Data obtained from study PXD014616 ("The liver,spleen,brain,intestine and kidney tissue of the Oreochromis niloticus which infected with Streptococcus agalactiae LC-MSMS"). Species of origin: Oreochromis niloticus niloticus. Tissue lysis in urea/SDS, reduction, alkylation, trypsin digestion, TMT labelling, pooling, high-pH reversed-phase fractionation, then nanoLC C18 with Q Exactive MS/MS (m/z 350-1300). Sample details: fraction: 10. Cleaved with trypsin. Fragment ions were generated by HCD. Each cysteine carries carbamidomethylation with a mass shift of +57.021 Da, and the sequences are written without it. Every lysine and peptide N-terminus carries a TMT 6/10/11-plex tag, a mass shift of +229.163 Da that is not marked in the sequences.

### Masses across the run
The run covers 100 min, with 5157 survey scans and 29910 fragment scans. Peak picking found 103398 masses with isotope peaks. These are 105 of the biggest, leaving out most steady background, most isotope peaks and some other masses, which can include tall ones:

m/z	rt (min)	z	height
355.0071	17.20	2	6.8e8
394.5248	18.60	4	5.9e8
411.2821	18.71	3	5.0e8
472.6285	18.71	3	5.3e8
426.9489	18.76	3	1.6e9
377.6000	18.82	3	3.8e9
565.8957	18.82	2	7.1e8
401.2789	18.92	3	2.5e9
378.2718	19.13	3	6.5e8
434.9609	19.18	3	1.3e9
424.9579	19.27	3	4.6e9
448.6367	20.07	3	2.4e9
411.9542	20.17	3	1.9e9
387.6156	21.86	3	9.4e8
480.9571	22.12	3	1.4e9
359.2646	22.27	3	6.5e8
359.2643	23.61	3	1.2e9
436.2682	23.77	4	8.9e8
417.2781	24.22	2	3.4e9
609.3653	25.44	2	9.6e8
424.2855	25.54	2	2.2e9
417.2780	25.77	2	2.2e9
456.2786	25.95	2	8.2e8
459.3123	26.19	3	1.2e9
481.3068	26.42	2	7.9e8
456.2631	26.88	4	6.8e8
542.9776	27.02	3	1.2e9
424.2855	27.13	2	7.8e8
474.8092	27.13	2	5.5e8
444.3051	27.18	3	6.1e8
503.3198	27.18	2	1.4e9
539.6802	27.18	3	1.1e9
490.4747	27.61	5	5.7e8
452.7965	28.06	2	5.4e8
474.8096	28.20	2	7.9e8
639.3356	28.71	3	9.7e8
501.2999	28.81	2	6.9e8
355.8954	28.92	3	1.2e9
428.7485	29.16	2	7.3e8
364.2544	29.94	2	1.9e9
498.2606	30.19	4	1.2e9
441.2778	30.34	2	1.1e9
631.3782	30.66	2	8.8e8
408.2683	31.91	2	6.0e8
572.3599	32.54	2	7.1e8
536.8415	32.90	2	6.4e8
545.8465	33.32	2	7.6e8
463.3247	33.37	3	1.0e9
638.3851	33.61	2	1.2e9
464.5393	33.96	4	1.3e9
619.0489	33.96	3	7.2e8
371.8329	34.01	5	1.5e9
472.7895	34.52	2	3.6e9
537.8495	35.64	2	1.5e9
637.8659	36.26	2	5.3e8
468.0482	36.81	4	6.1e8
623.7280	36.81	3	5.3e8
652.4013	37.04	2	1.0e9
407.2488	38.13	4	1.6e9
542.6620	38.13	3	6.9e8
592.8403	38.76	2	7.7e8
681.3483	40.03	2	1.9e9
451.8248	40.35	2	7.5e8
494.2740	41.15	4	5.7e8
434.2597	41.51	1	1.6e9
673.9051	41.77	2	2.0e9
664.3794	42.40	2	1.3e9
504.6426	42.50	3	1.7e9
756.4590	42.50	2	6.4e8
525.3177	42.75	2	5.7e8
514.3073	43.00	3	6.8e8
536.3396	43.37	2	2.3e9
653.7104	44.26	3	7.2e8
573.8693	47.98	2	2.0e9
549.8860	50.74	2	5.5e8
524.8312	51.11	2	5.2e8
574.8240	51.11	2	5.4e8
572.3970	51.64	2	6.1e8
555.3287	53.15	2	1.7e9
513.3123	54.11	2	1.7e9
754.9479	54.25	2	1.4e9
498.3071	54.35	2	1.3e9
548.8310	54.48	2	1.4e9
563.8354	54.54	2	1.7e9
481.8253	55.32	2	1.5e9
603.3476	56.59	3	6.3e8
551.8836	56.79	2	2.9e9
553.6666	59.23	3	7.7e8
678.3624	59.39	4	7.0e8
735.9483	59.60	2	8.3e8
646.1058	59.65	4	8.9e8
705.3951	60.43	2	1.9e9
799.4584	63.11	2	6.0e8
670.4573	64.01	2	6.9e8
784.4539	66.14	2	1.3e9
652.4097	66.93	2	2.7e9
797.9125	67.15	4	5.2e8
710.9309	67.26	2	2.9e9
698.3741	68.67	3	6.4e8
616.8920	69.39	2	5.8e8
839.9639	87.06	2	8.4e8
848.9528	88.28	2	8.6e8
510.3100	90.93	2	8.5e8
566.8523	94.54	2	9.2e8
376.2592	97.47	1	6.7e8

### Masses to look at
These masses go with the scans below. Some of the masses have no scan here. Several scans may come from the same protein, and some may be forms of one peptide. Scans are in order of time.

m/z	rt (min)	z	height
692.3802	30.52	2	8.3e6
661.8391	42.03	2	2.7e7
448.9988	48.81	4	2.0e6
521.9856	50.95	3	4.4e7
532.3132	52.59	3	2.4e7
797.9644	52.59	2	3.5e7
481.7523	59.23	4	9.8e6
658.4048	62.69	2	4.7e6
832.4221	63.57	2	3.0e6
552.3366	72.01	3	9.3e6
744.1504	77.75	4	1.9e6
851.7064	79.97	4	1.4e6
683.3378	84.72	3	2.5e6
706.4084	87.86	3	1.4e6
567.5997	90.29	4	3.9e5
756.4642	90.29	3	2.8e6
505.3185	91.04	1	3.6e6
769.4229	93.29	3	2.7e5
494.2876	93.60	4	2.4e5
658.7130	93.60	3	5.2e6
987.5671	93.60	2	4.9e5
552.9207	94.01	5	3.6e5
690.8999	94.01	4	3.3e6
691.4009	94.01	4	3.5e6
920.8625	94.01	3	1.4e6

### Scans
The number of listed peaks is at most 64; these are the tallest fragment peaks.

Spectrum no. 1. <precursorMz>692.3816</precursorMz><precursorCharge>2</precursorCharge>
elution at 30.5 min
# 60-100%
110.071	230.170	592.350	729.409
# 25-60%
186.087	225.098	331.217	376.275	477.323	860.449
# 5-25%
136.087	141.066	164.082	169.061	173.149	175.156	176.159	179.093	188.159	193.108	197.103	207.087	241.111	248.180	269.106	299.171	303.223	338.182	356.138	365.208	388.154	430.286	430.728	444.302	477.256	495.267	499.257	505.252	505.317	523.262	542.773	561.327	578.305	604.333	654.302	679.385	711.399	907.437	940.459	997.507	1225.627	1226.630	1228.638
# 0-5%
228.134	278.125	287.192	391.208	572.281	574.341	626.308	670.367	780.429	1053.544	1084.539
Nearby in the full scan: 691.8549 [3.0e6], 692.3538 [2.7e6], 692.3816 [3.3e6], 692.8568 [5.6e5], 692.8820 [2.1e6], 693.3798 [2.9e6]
What each peak is:
230.170  intact tag
592.350  y3
376.275  y1
477.323  y2
331.217  b1
907.437  b6
303.223  a1
444.302  b2
940.459  y6
604.333  b3
679.385  y4
1053.544  y7
574.341  y3-H2O
780.429  y5
Match: TLCTSDTK [near certain]

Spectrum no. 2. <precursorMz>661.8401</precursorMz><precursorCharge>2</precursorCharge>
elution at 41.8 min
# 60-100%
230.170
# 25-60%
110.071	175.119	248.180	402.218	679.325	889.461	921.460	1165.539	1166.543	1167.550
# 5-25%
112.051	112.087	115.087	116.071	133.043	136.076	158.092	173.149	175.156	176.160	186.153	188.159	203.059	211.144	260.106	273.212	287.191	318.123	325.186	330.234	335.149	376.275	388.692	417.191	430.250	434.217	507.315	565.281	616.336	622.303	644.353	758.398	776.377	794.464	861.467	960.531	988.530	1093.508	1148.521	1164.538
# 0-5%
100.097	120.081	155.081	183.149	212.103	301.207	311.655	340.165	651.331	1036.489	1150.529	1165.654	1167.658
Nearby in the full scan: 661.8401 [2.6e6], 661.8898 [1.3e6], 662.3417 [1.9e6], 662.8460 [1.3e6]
What each peak is:
230.170  intact tag
679.325  b5
175.119  y1
402.218  b2
921.460  y8
889.461  b7
318.123  y2-NH3
861.467  a7
133.043  imm C(cam)
758.398  y7
112.087  imm R-NH3
622.303  b4
136.076  imm Y
158.092  y1-NH3
988.530  b8
776.377  b6
335.149  y2
287.191  b1
565.281  b3
417.191  y3-NH3
960.531  a8
644.353  y5
325.186  int(GGPL)
434.217  y3
651.331  a5
212.103  int(GGP)
1036.489  y9
Match: GDYGGPLVCR [near certain]

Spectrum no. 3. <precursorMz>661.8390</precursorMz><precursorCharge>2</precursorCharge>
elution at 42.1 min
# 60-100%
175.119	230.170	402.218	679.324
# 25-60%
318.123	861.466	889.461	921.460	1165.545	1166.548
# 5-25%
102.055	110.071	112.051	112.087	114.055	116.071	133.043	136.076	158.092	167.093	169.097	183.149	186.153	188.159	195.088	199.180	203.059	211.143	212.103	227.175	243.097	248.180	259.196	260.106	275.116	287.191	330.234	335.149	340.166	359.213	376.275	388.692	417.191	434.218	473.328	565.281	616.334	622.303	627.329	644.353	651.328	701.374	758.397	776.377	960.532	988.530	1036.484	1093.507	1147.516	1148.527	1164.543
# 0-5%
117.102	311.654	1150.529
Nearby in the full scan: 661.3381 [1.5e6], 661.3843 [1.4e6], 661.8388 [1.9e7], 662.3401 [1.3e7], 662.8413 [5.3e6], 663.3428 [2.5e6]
Same precursor as scan 2 and at about the same time. The peaks in common include scan 2's b8, y1, y2, y3, y5, y7, y8 and y9.
What each peak is:
679.324  b5
230.170  intact tag
175.119  y1
402.218  b2
921.460  y8
889.461  b7
318.123  y2-NH3
861.466  a7
112.087  imm R-NH3
158.092  y1-NH3
988.530  b8
133.043  imm C(cam)
758.397  y7
335.149  y2
287.191  b1
136.076  imm Y
622.303  b4
183.149  int(PL-CO)
417.191  y3-NH3
776.377  b6
211.143  int(PL)
212.103  int(GGP)
260.106  int(VC)
259.196  a1
565.281  b3
960.532  a8
434.218  y3
644.353  y5
651.328  a5
701.374  y6
627.329  y5-NH3
1036.484  y9
Match: GDYGGPLVCR [near certain]

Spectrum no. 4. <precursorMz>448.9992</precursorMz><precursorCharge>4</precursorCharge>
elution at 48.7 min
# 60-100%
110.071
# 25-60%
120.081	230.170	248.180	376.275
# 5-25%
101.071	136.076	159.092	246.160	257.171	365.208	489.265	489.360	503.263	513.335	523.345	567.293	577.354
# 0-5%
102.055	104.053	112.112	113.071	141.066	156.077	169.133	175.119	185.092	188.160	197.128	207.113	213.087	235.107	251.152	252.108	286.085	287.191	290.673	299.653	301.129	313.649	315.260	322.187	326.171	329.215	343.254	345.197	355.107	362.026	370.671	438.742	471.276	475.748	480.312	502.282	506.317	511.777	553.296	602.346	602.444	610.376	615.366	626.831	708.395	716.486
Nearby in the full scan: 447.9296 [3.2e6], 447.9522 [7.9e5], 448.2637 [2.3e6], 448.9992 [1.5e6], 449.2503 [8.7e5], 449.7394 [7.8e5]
What each peak is:
110.071  imm H
376.275  y1
120.081  imm F
230.170  intact tag
365.208  b4++
503.263  b6++
567.293  b7++
257.171  y2++
513.335  y2
101.071  imm Q
102.055  imm E
251.152  b2++
345.197  b1
438.742  b5++
Match: DRLDFEQFHK [near certain]

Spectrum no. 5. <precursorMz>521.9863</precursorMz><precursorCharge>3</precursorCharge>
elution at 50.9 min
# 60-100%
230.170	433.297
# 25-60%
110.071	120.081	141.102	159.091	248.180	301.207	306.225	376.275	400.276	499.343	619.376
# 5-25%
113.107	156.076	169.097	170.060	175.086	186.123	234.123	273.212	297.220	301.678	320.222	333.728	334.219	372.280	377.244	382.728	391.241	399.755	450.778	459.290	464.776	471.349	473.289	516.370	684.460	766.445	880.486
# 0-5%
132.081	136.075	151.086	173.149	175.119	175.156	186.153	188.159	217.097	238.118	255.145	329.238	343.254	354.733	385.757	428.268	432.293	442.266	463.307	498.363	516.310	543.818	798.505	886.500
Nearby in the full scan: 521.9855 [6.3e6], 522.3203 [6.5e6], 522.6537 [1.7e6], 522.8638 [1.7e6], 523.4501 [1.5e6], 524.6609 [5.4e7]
What each peak is: -
Match: unknown

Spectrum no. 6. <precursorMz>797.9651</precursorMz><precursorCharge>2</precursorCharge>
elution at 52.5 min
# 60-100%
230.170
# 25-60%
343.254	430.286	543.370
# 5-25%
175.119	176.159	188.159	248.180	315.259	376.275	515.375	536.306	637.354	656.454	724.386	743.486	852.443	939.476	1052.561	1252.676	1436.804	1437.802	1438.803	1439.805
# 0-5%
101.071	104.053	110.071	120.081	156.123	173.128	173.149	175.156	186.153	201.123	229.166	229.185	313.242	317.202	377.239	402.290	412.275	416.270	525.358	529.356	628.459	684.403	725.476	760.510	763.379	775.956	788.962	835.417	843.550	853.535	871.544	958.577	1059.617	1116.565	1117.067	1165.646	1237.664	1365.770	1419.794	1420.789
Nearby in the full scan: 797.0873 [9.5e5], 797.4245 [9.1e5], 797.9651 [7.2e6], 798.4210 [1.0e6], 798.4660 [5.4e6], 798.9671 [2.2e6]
What each peak is:
230.170  intact tag
430.286  b2
343.254  b1
543.370  b3
939.476  y6
315.259  a1
656.454  b4
1252.676  y9
376.275  y1
1052.561  y7
724.386  y4
536.306  y2
515.375  a3
637.354  y3
743.486  b5
852.443  y5
525.358  b3-H2O
788.962  p-H2O++
871.544  b6
1165.646  y8
412.275  b2-H2O
628.459  a4
402.290  a2
958.577  b7
853.535  b6-H2O
835.417  y5-NH3
201.123  int(SI)
1059.617  b8
173.128  int(SI-CO)
843.550  a6
725.476  b5-H2O
101.071  imm Q
Match: ISIISQSTCK [near certain]

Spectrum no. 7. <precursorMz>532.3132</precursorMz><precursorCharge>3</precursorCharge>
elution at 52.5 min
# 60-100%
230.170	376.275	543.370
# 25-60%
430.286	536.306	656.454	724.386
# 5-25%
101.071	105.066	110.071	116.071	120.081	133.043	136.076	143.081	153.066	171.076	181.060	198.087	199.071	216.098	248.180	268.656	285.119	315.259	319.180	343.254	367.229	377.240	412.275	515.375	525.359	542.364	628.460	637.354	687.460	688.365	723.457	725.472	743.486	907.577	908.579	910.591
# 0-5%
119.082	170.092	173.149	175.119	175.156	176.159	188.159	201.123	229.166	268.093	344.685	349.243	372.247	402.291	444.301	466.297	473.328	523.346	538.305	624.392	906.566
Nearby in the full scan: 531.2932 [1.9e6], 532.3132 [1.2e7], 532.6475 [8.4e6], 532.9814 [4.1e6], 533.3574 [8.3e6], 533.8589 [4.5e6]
The same neutral mass as scan 6, in a different charge state and at about the same time. Recurring here: scan 6's b2, b3, b4, b5, y1, y2, y3 and y4.
What each peak is:
543.370  b3
230.170  intact tag
376.275  y1
430.286  b2
536.306  y2
656.454  b4
724.386  y4
343.254  b1
637.354  y3
515.375  a3
101.071  imm Q
216.098  int(SQ)
525.359  b3-H2O
315.259  a1
725.472  b5-H2O
743.486  b5
268.656  y2++
412.275  b2-H2O
133.043  imm C(cam)
198.087  int(SQ-H2O)
628.460  a4
319.180  y3++
201.123  int(SI)
402.291  a2
Match: ISIISQSTCK [near certain]

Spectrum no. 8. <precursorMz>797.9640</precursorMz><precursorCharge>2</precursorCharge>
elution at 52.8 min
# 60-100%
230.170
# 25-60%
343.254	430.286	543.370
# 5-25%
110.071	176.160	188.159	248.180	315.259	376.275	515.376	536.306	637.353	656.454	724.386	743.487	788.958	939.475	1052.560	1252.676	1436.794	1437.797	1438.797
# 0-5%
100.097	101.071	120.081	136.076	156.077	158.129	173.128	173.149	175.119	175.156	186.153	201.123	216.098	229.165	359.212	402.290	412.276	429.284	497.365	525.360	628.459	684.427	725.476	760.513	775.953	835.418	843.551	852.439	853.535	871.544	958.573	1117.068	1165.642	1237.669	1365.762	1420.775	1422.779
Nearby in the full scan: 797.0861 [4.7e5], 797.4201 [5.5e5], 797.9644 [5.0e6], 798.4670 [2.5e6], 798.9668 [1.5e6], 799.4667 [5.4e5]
The same precursor as scan 6 and at about the same time. Recurring here: scan 6's y2, y3, y4, y5, y6, y7, y8 and y9.
What each peak is:
230.170  intact tag
430.286  b2
343.254  b1
543.370  b3
315.259  a1
939.475  y6
376.275  y1
1252.676  y9
656.454  b4
724.386  y4
1052.560  y7
536.306  y2
637.353  y3
515.376  a3
743.487  b5
788.958  p-H2O++
871.544  b6
525.360  b3-H2O
852.439  y5
412.276  b2-H2O
402.290  a2
1165.642  y8
958.573  b7
853.535  b6-H2O
725.476  b5-H2O
173.128  int(SI-CO)
201.123  int(SI)
835.418  y5-NH3
628.459  a4
843.551  a6
101.071  imm Q
216.098  int(SQ)
Match: ISIISQSTCK [near certain]

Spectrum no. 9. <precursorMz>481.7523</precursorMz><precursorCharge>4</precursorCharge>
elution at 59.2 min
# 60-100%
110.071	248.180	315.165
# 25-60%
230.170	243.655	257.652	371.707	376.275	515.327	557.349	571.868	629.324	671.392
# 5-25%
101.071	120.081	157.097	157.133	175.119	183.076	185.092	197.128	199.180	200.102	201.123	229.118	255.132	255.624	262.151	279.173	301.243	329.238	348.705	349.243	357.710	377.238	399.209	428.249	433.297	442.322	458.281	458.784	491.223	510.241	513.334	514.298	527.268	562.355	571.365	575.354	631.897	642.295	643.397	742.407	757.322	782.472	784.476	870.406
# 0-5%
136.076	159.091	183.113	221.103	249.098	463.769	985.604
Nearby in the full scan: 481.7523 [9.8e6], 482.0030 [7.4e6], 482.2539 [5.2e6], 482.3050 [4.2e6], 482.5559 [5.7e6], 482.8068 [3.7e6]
What each peak is:
110.071  imm H
315.165  b3++
230.170  intact tag
629.324  b3
257.652  b2++
371.707  b4++
377.238  b1
262.151  y2
101.071  imm Q
527.268  y4
757.322  y6
399.209  y3
175.119  y1
870.406  y7
200.102  int(AQ)
642.295  y5
514.298  b2
510.241  y4-NH3
201.123  int(DL-CO)
742.407  b4
349.243  a1
120.081  imm F
255.624  y4-NH3++
428.249  b5++
255.132  y4-H2O++
229.118  int(DL)
491.223  y8-NH3++
463.769  b6++
Match: FHDLLAQLDDQHSR [near certain]

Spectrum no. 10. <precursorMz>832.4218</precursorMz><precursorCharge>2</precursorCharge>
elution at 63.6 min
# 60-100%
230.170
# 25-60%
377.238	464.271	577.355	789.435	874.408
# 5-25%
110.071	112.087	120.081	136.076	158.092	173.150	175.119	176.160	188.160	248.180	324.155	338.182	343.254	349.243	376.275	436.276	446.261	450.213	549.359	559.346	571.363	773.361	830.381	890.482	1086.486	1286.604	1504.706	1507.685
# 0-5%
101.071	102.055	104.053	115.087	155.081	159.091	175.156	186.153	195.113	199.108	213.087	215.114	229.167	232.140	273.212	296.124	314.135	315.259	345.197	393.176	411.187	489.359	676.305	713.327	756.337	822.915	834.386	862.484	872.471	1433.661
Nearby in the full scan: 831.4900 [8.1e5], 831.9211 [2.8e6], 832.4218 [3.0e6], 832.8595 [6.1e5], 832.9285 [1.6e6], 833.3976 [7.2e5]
What each peak is:
230.170  intact tag
874.408  y8
464.271  b2
577.355  b3
789.435  b5
377.238  b1
1086.486  y10
175.119  y1
450.213  y4
349.243  a1
773.361  y7
549.359  a3
120.081  imm F
890.482  b6
1286.604  y12
436.276  a2
158.092  y1-NH3
324.155  int(PPE)
112.087  imm R-NH3
446.261  b2-H2O
559.346  b3-H2O
756.337  y7-NH3
215.114  y2-NH3
102.055  imm E
822.915  p-H2O++
213.087  int(PD)
314.135  int(PDT)
862.484  a6
232.140  y2
872.471  b6-H2O
411.187  int(PDTP)
199.108  int(TP)
296.124  int(PDT-H2O)
195.113  int(PP)
676.305  y6
104.053  imm M
Match: FSLPDTPPESMGR with an M+1 precursor [near certain]

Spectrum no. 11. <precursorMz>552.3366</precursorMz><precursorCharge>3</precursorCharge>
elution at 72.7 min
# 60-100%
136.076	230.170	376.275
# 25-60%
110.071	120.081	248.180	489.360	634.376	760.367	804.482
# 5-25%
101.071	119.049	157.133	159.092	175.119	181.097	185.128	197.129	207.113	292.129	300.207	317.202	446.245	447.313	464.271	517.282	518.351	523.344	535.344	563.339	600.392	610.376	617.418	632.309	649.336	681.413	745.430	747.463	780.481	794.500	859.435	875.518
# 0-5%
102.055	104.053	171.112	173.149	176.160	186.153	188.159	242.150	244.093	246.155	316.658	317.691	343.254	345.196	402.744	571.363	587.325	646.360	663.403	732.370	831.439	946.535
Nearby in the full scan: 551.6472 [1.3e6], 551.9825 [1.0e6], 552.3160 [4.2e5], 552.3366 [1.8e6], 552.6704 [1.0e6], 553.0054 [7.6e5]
What each peak is:
136.076  imm Y
376.275  y1
230.170  intact tag
634.376  b4
120.081  imm F
489.360  y2
804.482  b6
563.339  b3
101.071  imm Q
875.518  b7
464.271  b2
617.418  y3
600.392  y3-NH3
292.129  int(YQ)
747.463  b5
780.481  y4
157.133  int(AI-CO)
185.128  int(AI)
535.344  a3
317.202  b1
171.112  int(VA)
242.150  int(QL)
Match: SFVAIGAYQLK [near certain]
Another precursor seems to contribute: DTADQVIASFK/3 at m/z 551.65, with b2 446.245, b3 517.282, y2 523.344, y3 610.376, b4 632.309, y4 681.413, b5 760.367, y5 794.500, b6 859.435

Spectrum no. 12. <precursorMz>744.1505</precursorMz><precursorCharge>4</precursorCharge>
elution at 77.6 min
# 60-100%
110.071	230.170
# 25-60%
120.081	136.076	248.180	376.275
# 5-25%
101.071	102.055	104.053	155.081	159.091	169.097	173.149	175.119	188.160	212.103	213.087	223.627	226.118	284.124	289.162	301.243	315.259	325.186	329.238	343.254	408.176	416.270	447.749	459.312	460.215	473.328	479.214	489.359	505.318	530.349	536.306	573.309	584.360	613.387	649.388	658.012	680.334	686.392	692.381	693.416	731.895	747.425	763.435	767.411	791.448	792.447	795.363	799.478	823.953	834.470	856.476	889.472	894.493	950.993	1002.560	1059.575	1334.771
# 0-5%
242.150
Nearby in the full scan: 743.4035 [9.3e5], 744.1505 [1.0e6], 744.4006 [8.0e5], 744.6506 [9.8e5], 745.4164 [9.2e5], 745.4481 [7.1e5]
What each peak is:
110.071  imm H
230.170  intact tag
136.076  imm Y
175.119  y1
101.071  imm Q
686.392  b4
573.309  b3
102.055  imm E
799.478  b5
795.363  y6
289.162  y2
950.993  y16-NH3++
325.186  int(PNI)
680.334  y5
Match: EVDILQQLQHPNIVALHDVYENR with an M+1 precursor [toss-up] / LRSTRPDSPSGCVTPSRLTNGEK [long shot]

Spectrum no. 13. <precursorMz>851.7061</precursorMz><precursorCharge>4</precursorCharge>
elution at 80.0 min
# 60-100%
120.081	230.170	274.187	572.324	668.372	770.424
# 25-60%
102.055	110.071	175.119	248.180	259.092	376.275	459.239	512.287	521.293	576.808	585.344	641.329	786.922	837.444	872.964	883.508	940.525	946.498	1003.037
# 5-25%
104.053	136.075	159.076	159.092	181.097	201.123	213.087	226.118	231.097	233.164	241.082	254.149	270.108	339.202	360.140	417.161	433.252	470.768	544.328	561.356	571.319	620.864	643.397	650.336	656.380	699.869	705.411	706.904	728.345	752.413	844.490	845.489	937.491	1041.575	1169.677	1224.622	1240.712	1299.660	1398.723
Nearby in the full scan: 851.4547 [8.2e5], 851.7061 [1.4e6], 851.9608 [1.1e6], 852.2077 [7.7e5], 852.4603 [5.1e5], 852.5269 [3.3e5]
What each peak is:
230.170  intact tag
572.324  b3
668.372  y6
274.187  y2
770.424  b5
120.081  imm F
883.508  b6
872.964  y15++
837.444  y14++
946.498  y16++
175.119  y1
259.092  int(EE)
1003.037  y17++
786.922  y13++
102.055  imm E
585.344  y9++
940.525  b7
459.239  b2
1299.660  b10
706.904  y12++
752.413  b5-H2O
544.328  a3
231.097  int(TE)
620.864  y10++
1041.575  b8
571.319  y5
417.161  int(GTEE)
1169.677  y9
241.082  int(EE-H2O)
656.380  y11++
360.140  int(TEE)
1398.723  b11
159.076  int(GT)
937.491  y16-H2O++
213.087  int(TE-H2O)
1240.712  y10
Match: DNLPTLGTEEVLFATCTAAGSKPPAEVR with an M+1 precursor [near certain]

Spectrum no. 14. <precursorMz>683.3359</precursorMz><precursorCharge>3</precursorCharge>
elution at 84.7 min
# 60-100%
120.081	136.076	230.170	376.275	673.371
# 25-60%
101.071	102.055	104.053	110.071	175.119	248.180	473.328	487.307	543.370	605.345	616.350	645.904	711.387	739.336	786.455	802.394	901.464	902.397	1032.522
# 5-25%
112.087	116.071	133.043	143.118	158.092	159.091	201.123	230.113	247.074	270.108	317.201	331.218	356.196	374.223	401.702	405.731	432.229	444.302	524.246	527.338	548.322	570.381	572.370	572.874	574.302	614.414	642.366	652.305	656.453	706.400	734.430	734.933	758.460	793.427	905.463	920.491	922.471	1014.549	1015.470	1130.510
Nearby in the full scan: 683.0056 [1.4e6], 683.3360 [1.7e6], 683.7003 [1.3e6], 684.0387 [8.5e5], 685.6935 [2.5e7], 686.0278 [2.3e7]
What each peak is:
136.076  imm Y
673.371  b5
230.170  intact tag
175.119  y1
104.053  imm M
739.336  y6
1032.522  b8
786.455  b6
902.397  y7
101.071  imm Q
616.350  b4
487.307  b3
102.055  imm E
524.246  y4
758.460  a6
1130.510  y9
652.305  y5
374.223  b2
317.201  b1
158.092  y1-NH3
112.087  imm R-NH3
Match: SGLEGLMDLYSQGYER with an M+1 precursor [near certain]

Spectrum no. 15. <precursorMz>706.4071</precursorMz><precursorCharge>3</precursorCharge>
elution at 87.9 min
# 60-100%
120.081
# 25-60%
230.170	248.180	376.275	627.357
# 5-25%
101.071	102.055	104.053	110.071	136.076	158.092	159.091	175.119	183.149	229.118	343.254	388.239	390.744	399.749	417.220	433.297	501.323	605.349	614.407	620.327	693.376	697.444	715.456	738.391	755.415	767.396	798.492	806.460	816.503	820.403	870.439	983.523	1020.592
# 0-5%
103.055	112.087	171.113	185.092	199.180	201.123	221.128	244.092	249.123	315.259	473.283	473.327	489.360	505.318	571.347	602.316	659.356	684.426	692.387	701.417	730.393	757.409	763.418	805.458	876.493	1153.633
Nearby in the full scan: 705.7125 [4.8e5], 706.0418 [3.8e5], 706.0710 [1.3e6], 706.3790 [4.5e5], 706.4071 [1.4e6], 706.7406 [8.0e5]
What each peak is:
120.081  imm F
230.170  intact tag
627.357  y6
175.119  y1
501.323  b3
1020.592  b8
614.407  b4
755.415  y7
870.439  y8
388.239  b2
798.492  b6-H2O
715.456  b5
816.503  b6
101.071  imm Q
697.444  b5-H2O
417.220  y4
983.523  y9
738.391  y7-NH3
158.092  y1-NH3
229.118  int(LD)
201.123  int(LD-CO)
221.128  int(TF-CO)
112.087  imm R-NH3
244.092  int(DQ)
249.123  int(TF)
1153.633  y11
171.113  int(GL)
473.327  a3
Match: SAILTTFGLLDQPLGNAR with an M+1 precursor [near certain]

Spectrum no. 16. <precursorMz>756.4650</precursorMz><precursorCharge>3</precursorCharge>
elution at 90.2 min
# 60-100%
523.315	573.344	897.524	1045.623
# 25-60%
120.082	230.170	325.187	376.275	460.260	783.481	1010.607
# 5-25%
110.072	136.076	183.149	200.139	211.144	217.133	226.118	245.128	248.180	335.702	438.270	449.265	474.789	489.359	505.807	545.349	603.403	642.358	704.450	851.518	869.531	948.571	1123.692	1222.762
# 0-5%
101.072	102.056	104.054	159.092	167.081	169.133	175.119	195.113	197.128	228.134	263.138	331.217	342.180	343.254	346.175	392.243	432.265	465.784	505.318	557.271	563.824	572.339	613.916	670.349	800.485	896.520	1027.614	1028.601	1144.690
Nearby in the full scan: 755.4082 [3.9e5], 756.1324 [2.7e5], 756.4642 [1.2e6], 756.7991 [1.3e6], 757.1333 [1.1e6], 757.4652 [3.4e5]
What each peak is:
523.315  y7++
573.344  b3
897.524  b6
1045.623  y7
376.275  y1
325.187  int(PLN)
120.082  imm F
230.170  intact tag
460.260  b2
1010.607  b7
783.481  b5
704.450  y4
948.571  y6
217.133  int(PF-CO)
1123.692  b8
603.403  y3
489.359  y2
851.518  y5
245.128  int(PF)
474.789  y6++
211.144  int(IP)
545.349  a3
183.149  int(IP-CO)
200.139  int(LN-CO)
438.270  int(IPLN)
1222.762  b9
869.531  a6
102.056  imm E
557.271  int(PPFTN)
346.175  int(PFT)
195.113  int(PP)
169.133  int(VP-CO)
465.784  y6-H2O++
1028.601  y7-NH3
228.134  int(LN)
342.180  int(PPF)
1027.614  y7-H2O
331.217  b1
432.265  a2
197.128  int(VP)
1144.690  y8
Match: TEIPLNLLVPPFTNIK [near certain]

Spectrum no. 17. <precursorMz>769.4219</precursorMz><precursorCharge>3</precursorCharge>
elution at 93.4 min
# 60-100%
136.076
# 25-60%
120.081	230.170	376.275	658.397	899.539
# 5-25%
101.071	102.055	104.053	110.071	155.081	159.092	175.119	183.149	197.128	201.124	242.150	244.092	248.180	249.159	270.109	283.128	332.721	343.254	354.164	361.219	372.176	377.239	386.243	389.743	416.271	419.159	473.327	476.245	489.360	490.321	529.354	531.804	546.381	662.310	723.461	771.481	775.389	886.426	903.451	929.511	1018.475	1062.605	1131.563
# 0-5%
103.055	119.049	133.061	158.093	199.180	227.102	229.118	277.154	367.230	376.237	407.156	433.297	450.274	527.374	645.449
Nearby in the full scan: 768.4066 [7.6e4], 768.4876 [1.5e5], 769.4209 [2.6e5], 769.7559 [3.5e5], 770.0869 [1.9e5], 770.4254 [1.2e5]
What each peak is:
136.076  imm Y
658.397  b4
230.170  intact tag
899.539  b6
175.119  y1
662.310  y6
101.071  imm Q
361.219  y3
771.481  b5
1018.475  y9
529.354  b3
1131.563  y10
102.055  imm E
1062.605  b7
242.150  int(LQ)
775.389  y7
416.271  b2
244.092  int(DQ)
476.245  y4
201.124  int(LD-CO)
903.451  y8
249.159  int(YL-CO)
886.426  y8-NH3
229.118  int(LD)
277.154  int(YL)
158.093  y1-NH3
Match: SVLELQYLLDQLGEDSVR [near certain]

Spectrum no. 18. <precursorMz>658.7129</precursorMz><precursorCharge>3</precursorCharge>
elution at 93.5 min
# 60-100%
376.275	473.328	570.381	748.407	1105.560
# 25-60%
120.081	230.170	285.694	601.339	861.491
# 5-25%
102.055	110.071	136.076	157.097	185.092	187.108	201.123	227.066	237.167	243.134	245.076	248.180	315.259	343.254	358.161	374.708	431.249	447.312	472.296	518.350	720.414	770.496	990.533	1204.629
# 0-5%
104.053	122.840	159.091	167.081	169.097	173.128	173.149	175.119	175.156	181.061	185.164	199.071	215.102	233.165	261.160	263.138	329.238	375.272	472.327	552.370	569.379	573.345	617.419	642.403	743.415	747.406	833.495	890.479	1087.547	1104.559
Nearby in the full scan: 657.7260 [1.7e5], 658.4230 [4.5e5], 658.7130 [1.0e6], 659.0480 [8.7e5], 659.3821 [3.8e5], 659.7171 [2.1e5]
What each peak is:
473.328  y2
1105.560  b7
376.275  y1
570.381  y3
748.407  b4
285.694  y3++
120.081  imm F
230.170  intact tag
601.339  b3
861.491  b5
157.097  int(SP-CO)
102.055  imm E
245.076  int(ED)
237.167  y2++
227.066  int(ED-H2O)
1204.629  b8
472.296  b2
990.533  b6
187.108  int(DV-CO)
358.161  int(LED)
243.134  int(LE)
343.254  b1
185.092  int(SP)
201.123  int(LS)
720.414  a4
770.496  y5
315.259  a1
167.081  int(SP-H2O)
552.370  y3-H2O
215.102  int(DV)
573.345  a3
173.128  int(LS-CO)
833.495  a5
233.165  int(FL-CO)
1087.547  b7-H2O
261.160  int(FL)
Match: IEEFLEDVLSPPK [near certain]

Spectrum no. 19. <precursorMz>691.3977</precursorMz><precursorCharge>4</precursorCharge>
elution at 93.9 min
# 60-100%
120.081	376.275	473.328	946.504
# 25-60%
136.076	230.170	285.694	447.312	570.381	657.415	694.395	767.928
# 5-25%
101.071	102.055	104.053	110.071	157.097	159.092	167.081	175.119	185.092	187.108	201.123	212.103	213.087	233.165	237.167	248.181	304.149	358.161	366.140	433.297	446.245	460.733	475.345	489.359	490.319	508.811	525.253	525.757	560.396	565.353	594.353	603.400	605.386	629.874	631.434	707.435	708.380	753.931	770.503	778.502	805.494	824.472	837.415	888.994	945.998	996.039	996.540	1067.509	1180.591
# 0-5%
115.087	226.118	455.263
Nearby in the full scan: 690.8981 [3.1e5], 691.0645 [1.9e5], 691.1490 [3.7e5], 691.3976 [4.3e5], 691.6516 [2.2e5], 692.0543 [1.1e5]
What each peak is:
376.275  y1
120.081  imm F
473.328  y2
946.504  b12++
230.170  intact tag
570.381  y3
694.395  b8++
285.694  y3++
767.928  b9++
657.415  y4
102.055  imm E
157.097  int(SP-CO)
629.874  b7++
508.811  b5++
565.353  b6++
237.167  y2++
824.472  b10++
996.540  b13++ M+1
185.092  int(SP)
446.245  b2
888.994  b11++
201.123  int(LS)
770.503  y5
996.039  b13++
358.161  int(LED)
167.081  int(SP-H2O)
Match: TDVNKIEEFLEDVLSPPK with an M+2 precursor [near certain]

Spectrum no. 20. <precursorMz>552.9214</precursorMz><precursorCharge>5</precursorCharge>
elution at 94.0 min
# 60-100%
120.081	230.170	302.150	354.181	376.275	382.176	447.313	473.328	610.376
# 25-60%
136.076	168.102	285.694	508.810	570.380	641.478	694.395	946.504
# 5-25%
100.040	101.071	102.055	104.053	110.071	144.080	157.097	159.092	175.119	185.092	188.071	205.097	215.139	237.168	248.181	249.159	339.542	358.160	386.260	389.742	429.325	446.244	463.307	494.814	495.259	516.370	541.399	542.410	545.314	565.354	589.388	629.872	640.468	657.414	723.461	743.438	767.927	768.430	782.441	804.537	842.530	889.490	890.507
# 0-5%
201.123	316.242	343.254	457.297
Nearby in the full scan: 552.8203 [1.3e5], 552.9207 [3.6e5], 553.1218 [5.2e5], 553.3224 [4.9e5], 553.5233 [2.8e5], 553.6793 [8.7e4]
Compared with scan 18, this peptide measures about 786.45 Da heavier. Recurring here: scan 18's y1, y2, y2++, y3 and y3++.
What each peak is:
120.081  imm F
376.275  y1
473.328  y2
230.170  intact tag
508.810  b5++
285.694  y3++
570.380  y3
694.395  b8++
946.504  b12++
629.872  b7++
237.168  y2++
768.430  b9++ M+1
565.354  b6++
446.244  b2
102.055  imm E
767.927  b9++
657.414  y4
545.314  b3
358.160  int(LED)
Match: TDVNKIEEFLEDVLSPPK [near certain]

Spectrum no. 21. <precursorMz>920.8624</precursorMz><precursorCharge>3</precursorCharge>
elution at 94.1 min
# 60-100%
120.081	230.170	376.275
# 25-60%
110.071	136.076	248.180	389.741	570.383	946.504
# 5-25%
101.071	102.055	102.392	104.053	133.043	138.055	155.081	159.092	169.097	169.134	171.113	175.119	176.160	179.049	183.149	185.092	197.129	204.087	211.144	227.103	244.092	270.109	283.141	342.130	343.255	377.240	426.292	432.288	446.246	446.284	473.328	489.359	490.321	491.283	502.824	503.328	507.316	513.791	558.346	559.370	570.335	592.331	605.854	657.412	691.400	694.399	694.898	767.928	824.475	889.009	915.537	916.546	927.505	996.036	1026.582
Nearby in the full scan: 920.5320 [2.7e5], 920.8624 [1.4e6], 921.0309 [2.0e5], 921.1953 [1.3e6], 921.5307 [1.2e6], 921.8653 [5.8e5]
Same neutral mass as scan 20, in a different charge state and at about the same time. The peaks in common include scan 20's b2, b8++, b9++, b12++, y1, y2, y3 and y4.
What each peak is:
230.170  intact tag
376.275  y1
120.081  imm F
570.383  y3
946.504  b12++
473.328  y2
657.412  y4
996.036  b13++
767.928  b9++
694.898  b8++ M+1
694.399  b8++
102.055  imm E
377.240  y5-NH3++
446.246  b2
824.475  b10++
Match: TDVNKIEEFLEDVLSPPK [near certain]

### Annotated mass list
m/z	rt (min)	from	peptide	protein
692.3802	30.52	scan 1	TLCTSDTK	Tryptase-2 (I3JG73)
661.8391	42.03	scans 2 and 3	GDYGGPLVCR	Tryptase-2 (I3JG73)
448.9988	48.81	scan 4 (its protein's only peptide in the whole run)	DRLDFEQFHK	plcg2 (rests on one peptide)
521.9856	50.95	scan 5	not assigned	-
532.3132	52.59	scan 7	ISIISQSTCK	Tryptase-2 (I3JG73)
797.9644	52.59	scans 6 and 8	ISIISQSTCK	Tryptase-2 (I3JG73)
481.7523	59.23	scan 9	FHDLLAQLDDQHSR	STAT1
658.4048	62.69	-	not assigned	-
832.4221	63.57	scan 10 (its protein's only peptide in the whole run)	FSLPDTPPESMGR with an M+1 precursor	GDI1 (rests on one peptide)
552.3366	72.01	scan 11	SFVAIGAYQLK	Tryptase-2 (I3JG73)
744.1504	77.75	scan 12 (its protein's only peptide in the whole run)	EVDILQQLQHPNIVALHDVYENR with an M+1 precursor (uncertain)	DAPK2, if the peptide is right (rests on one peptide)
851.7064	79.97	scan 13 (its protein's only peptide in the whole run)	DNLPTLGTEEVLFATCTAAGSKPPAEVR with an M+1 precursor	Ig-like domain-containing protein (A0A669EWB5) (rests on one peptide)
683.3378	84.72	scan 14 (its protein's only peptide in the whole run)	SGLEGLMDLYSQGYER with an M+1 precursor	PPP6R2 (rests on one peptide)
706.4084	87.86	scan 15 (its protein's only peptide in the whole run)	SAILTTFGLLDQPLGNAR with an M+1 precursor	PPP6R2 (rests on one peptide)
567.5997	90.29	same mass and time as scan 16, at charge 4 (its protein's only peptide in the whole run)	TEIPLNLLVPPFTNIK	Ig-like domain-containing protein (A0A669EWB5) (rests on one peptide)
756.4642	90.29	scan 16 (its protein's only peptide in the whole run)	TEIPLNLLVPPFTNIK	Ig-like domain-containing protein (A0A669EWB5) (rests on one peptide)
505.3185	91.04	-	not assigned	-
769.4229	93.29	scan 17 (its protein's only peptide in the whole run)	SVLELQYLLDQLGEDSVR	CAPRIN1 (rests on one peptide)
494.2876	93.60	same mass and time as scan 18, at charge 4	IEEFLEDVLSPPK	CLIC4
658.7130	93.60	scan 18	IEEFLEDVLSPPK	CLIC4
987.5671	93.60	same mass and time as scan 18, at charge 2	IEEFLEDVLSPPK	CLIC4
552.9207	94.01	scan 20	TDVNKIEEFLEDVLSPPK	CLIC4
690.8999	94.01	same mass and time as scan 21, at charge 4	TDVNKIEEFLEDVLSPPK	CLIC4
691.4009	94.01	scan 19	TDVNKIEEFLEDVLSPPK with an M+2 precursor	CLIC4
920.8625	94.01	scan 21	TDVNKIEEFLEDVLSPPK	CLIC4

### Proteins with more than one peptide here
- Scans 1, 2, 3, 6, 7, 8 and 11: 4 peptides of Tryptase-2 (LOC100712464, I3JG73). These scans cover residues 85-95, 183-192, 202-209 and 216-225 of its 274 residues.
- Scans 13 and 16: 2 peptides of Ig-like domain-containing protein (A0A669EWB5). These scans cover residues 163-206 of its 423 residues.
- Scans 14 and 15: 2 peptides of Protein phosphatase 6, regulatory subunit 2a (PPP6R2, I3K1M0). These scans cover residues 281-296 and 326-343 of its 887 residues.
- Scans 18, 19, 20 and 21: 2 peptides of Chloride intracellular channel protein (CLIC4, I3JN89). These scans cover residues 85-102 of its 252 residues.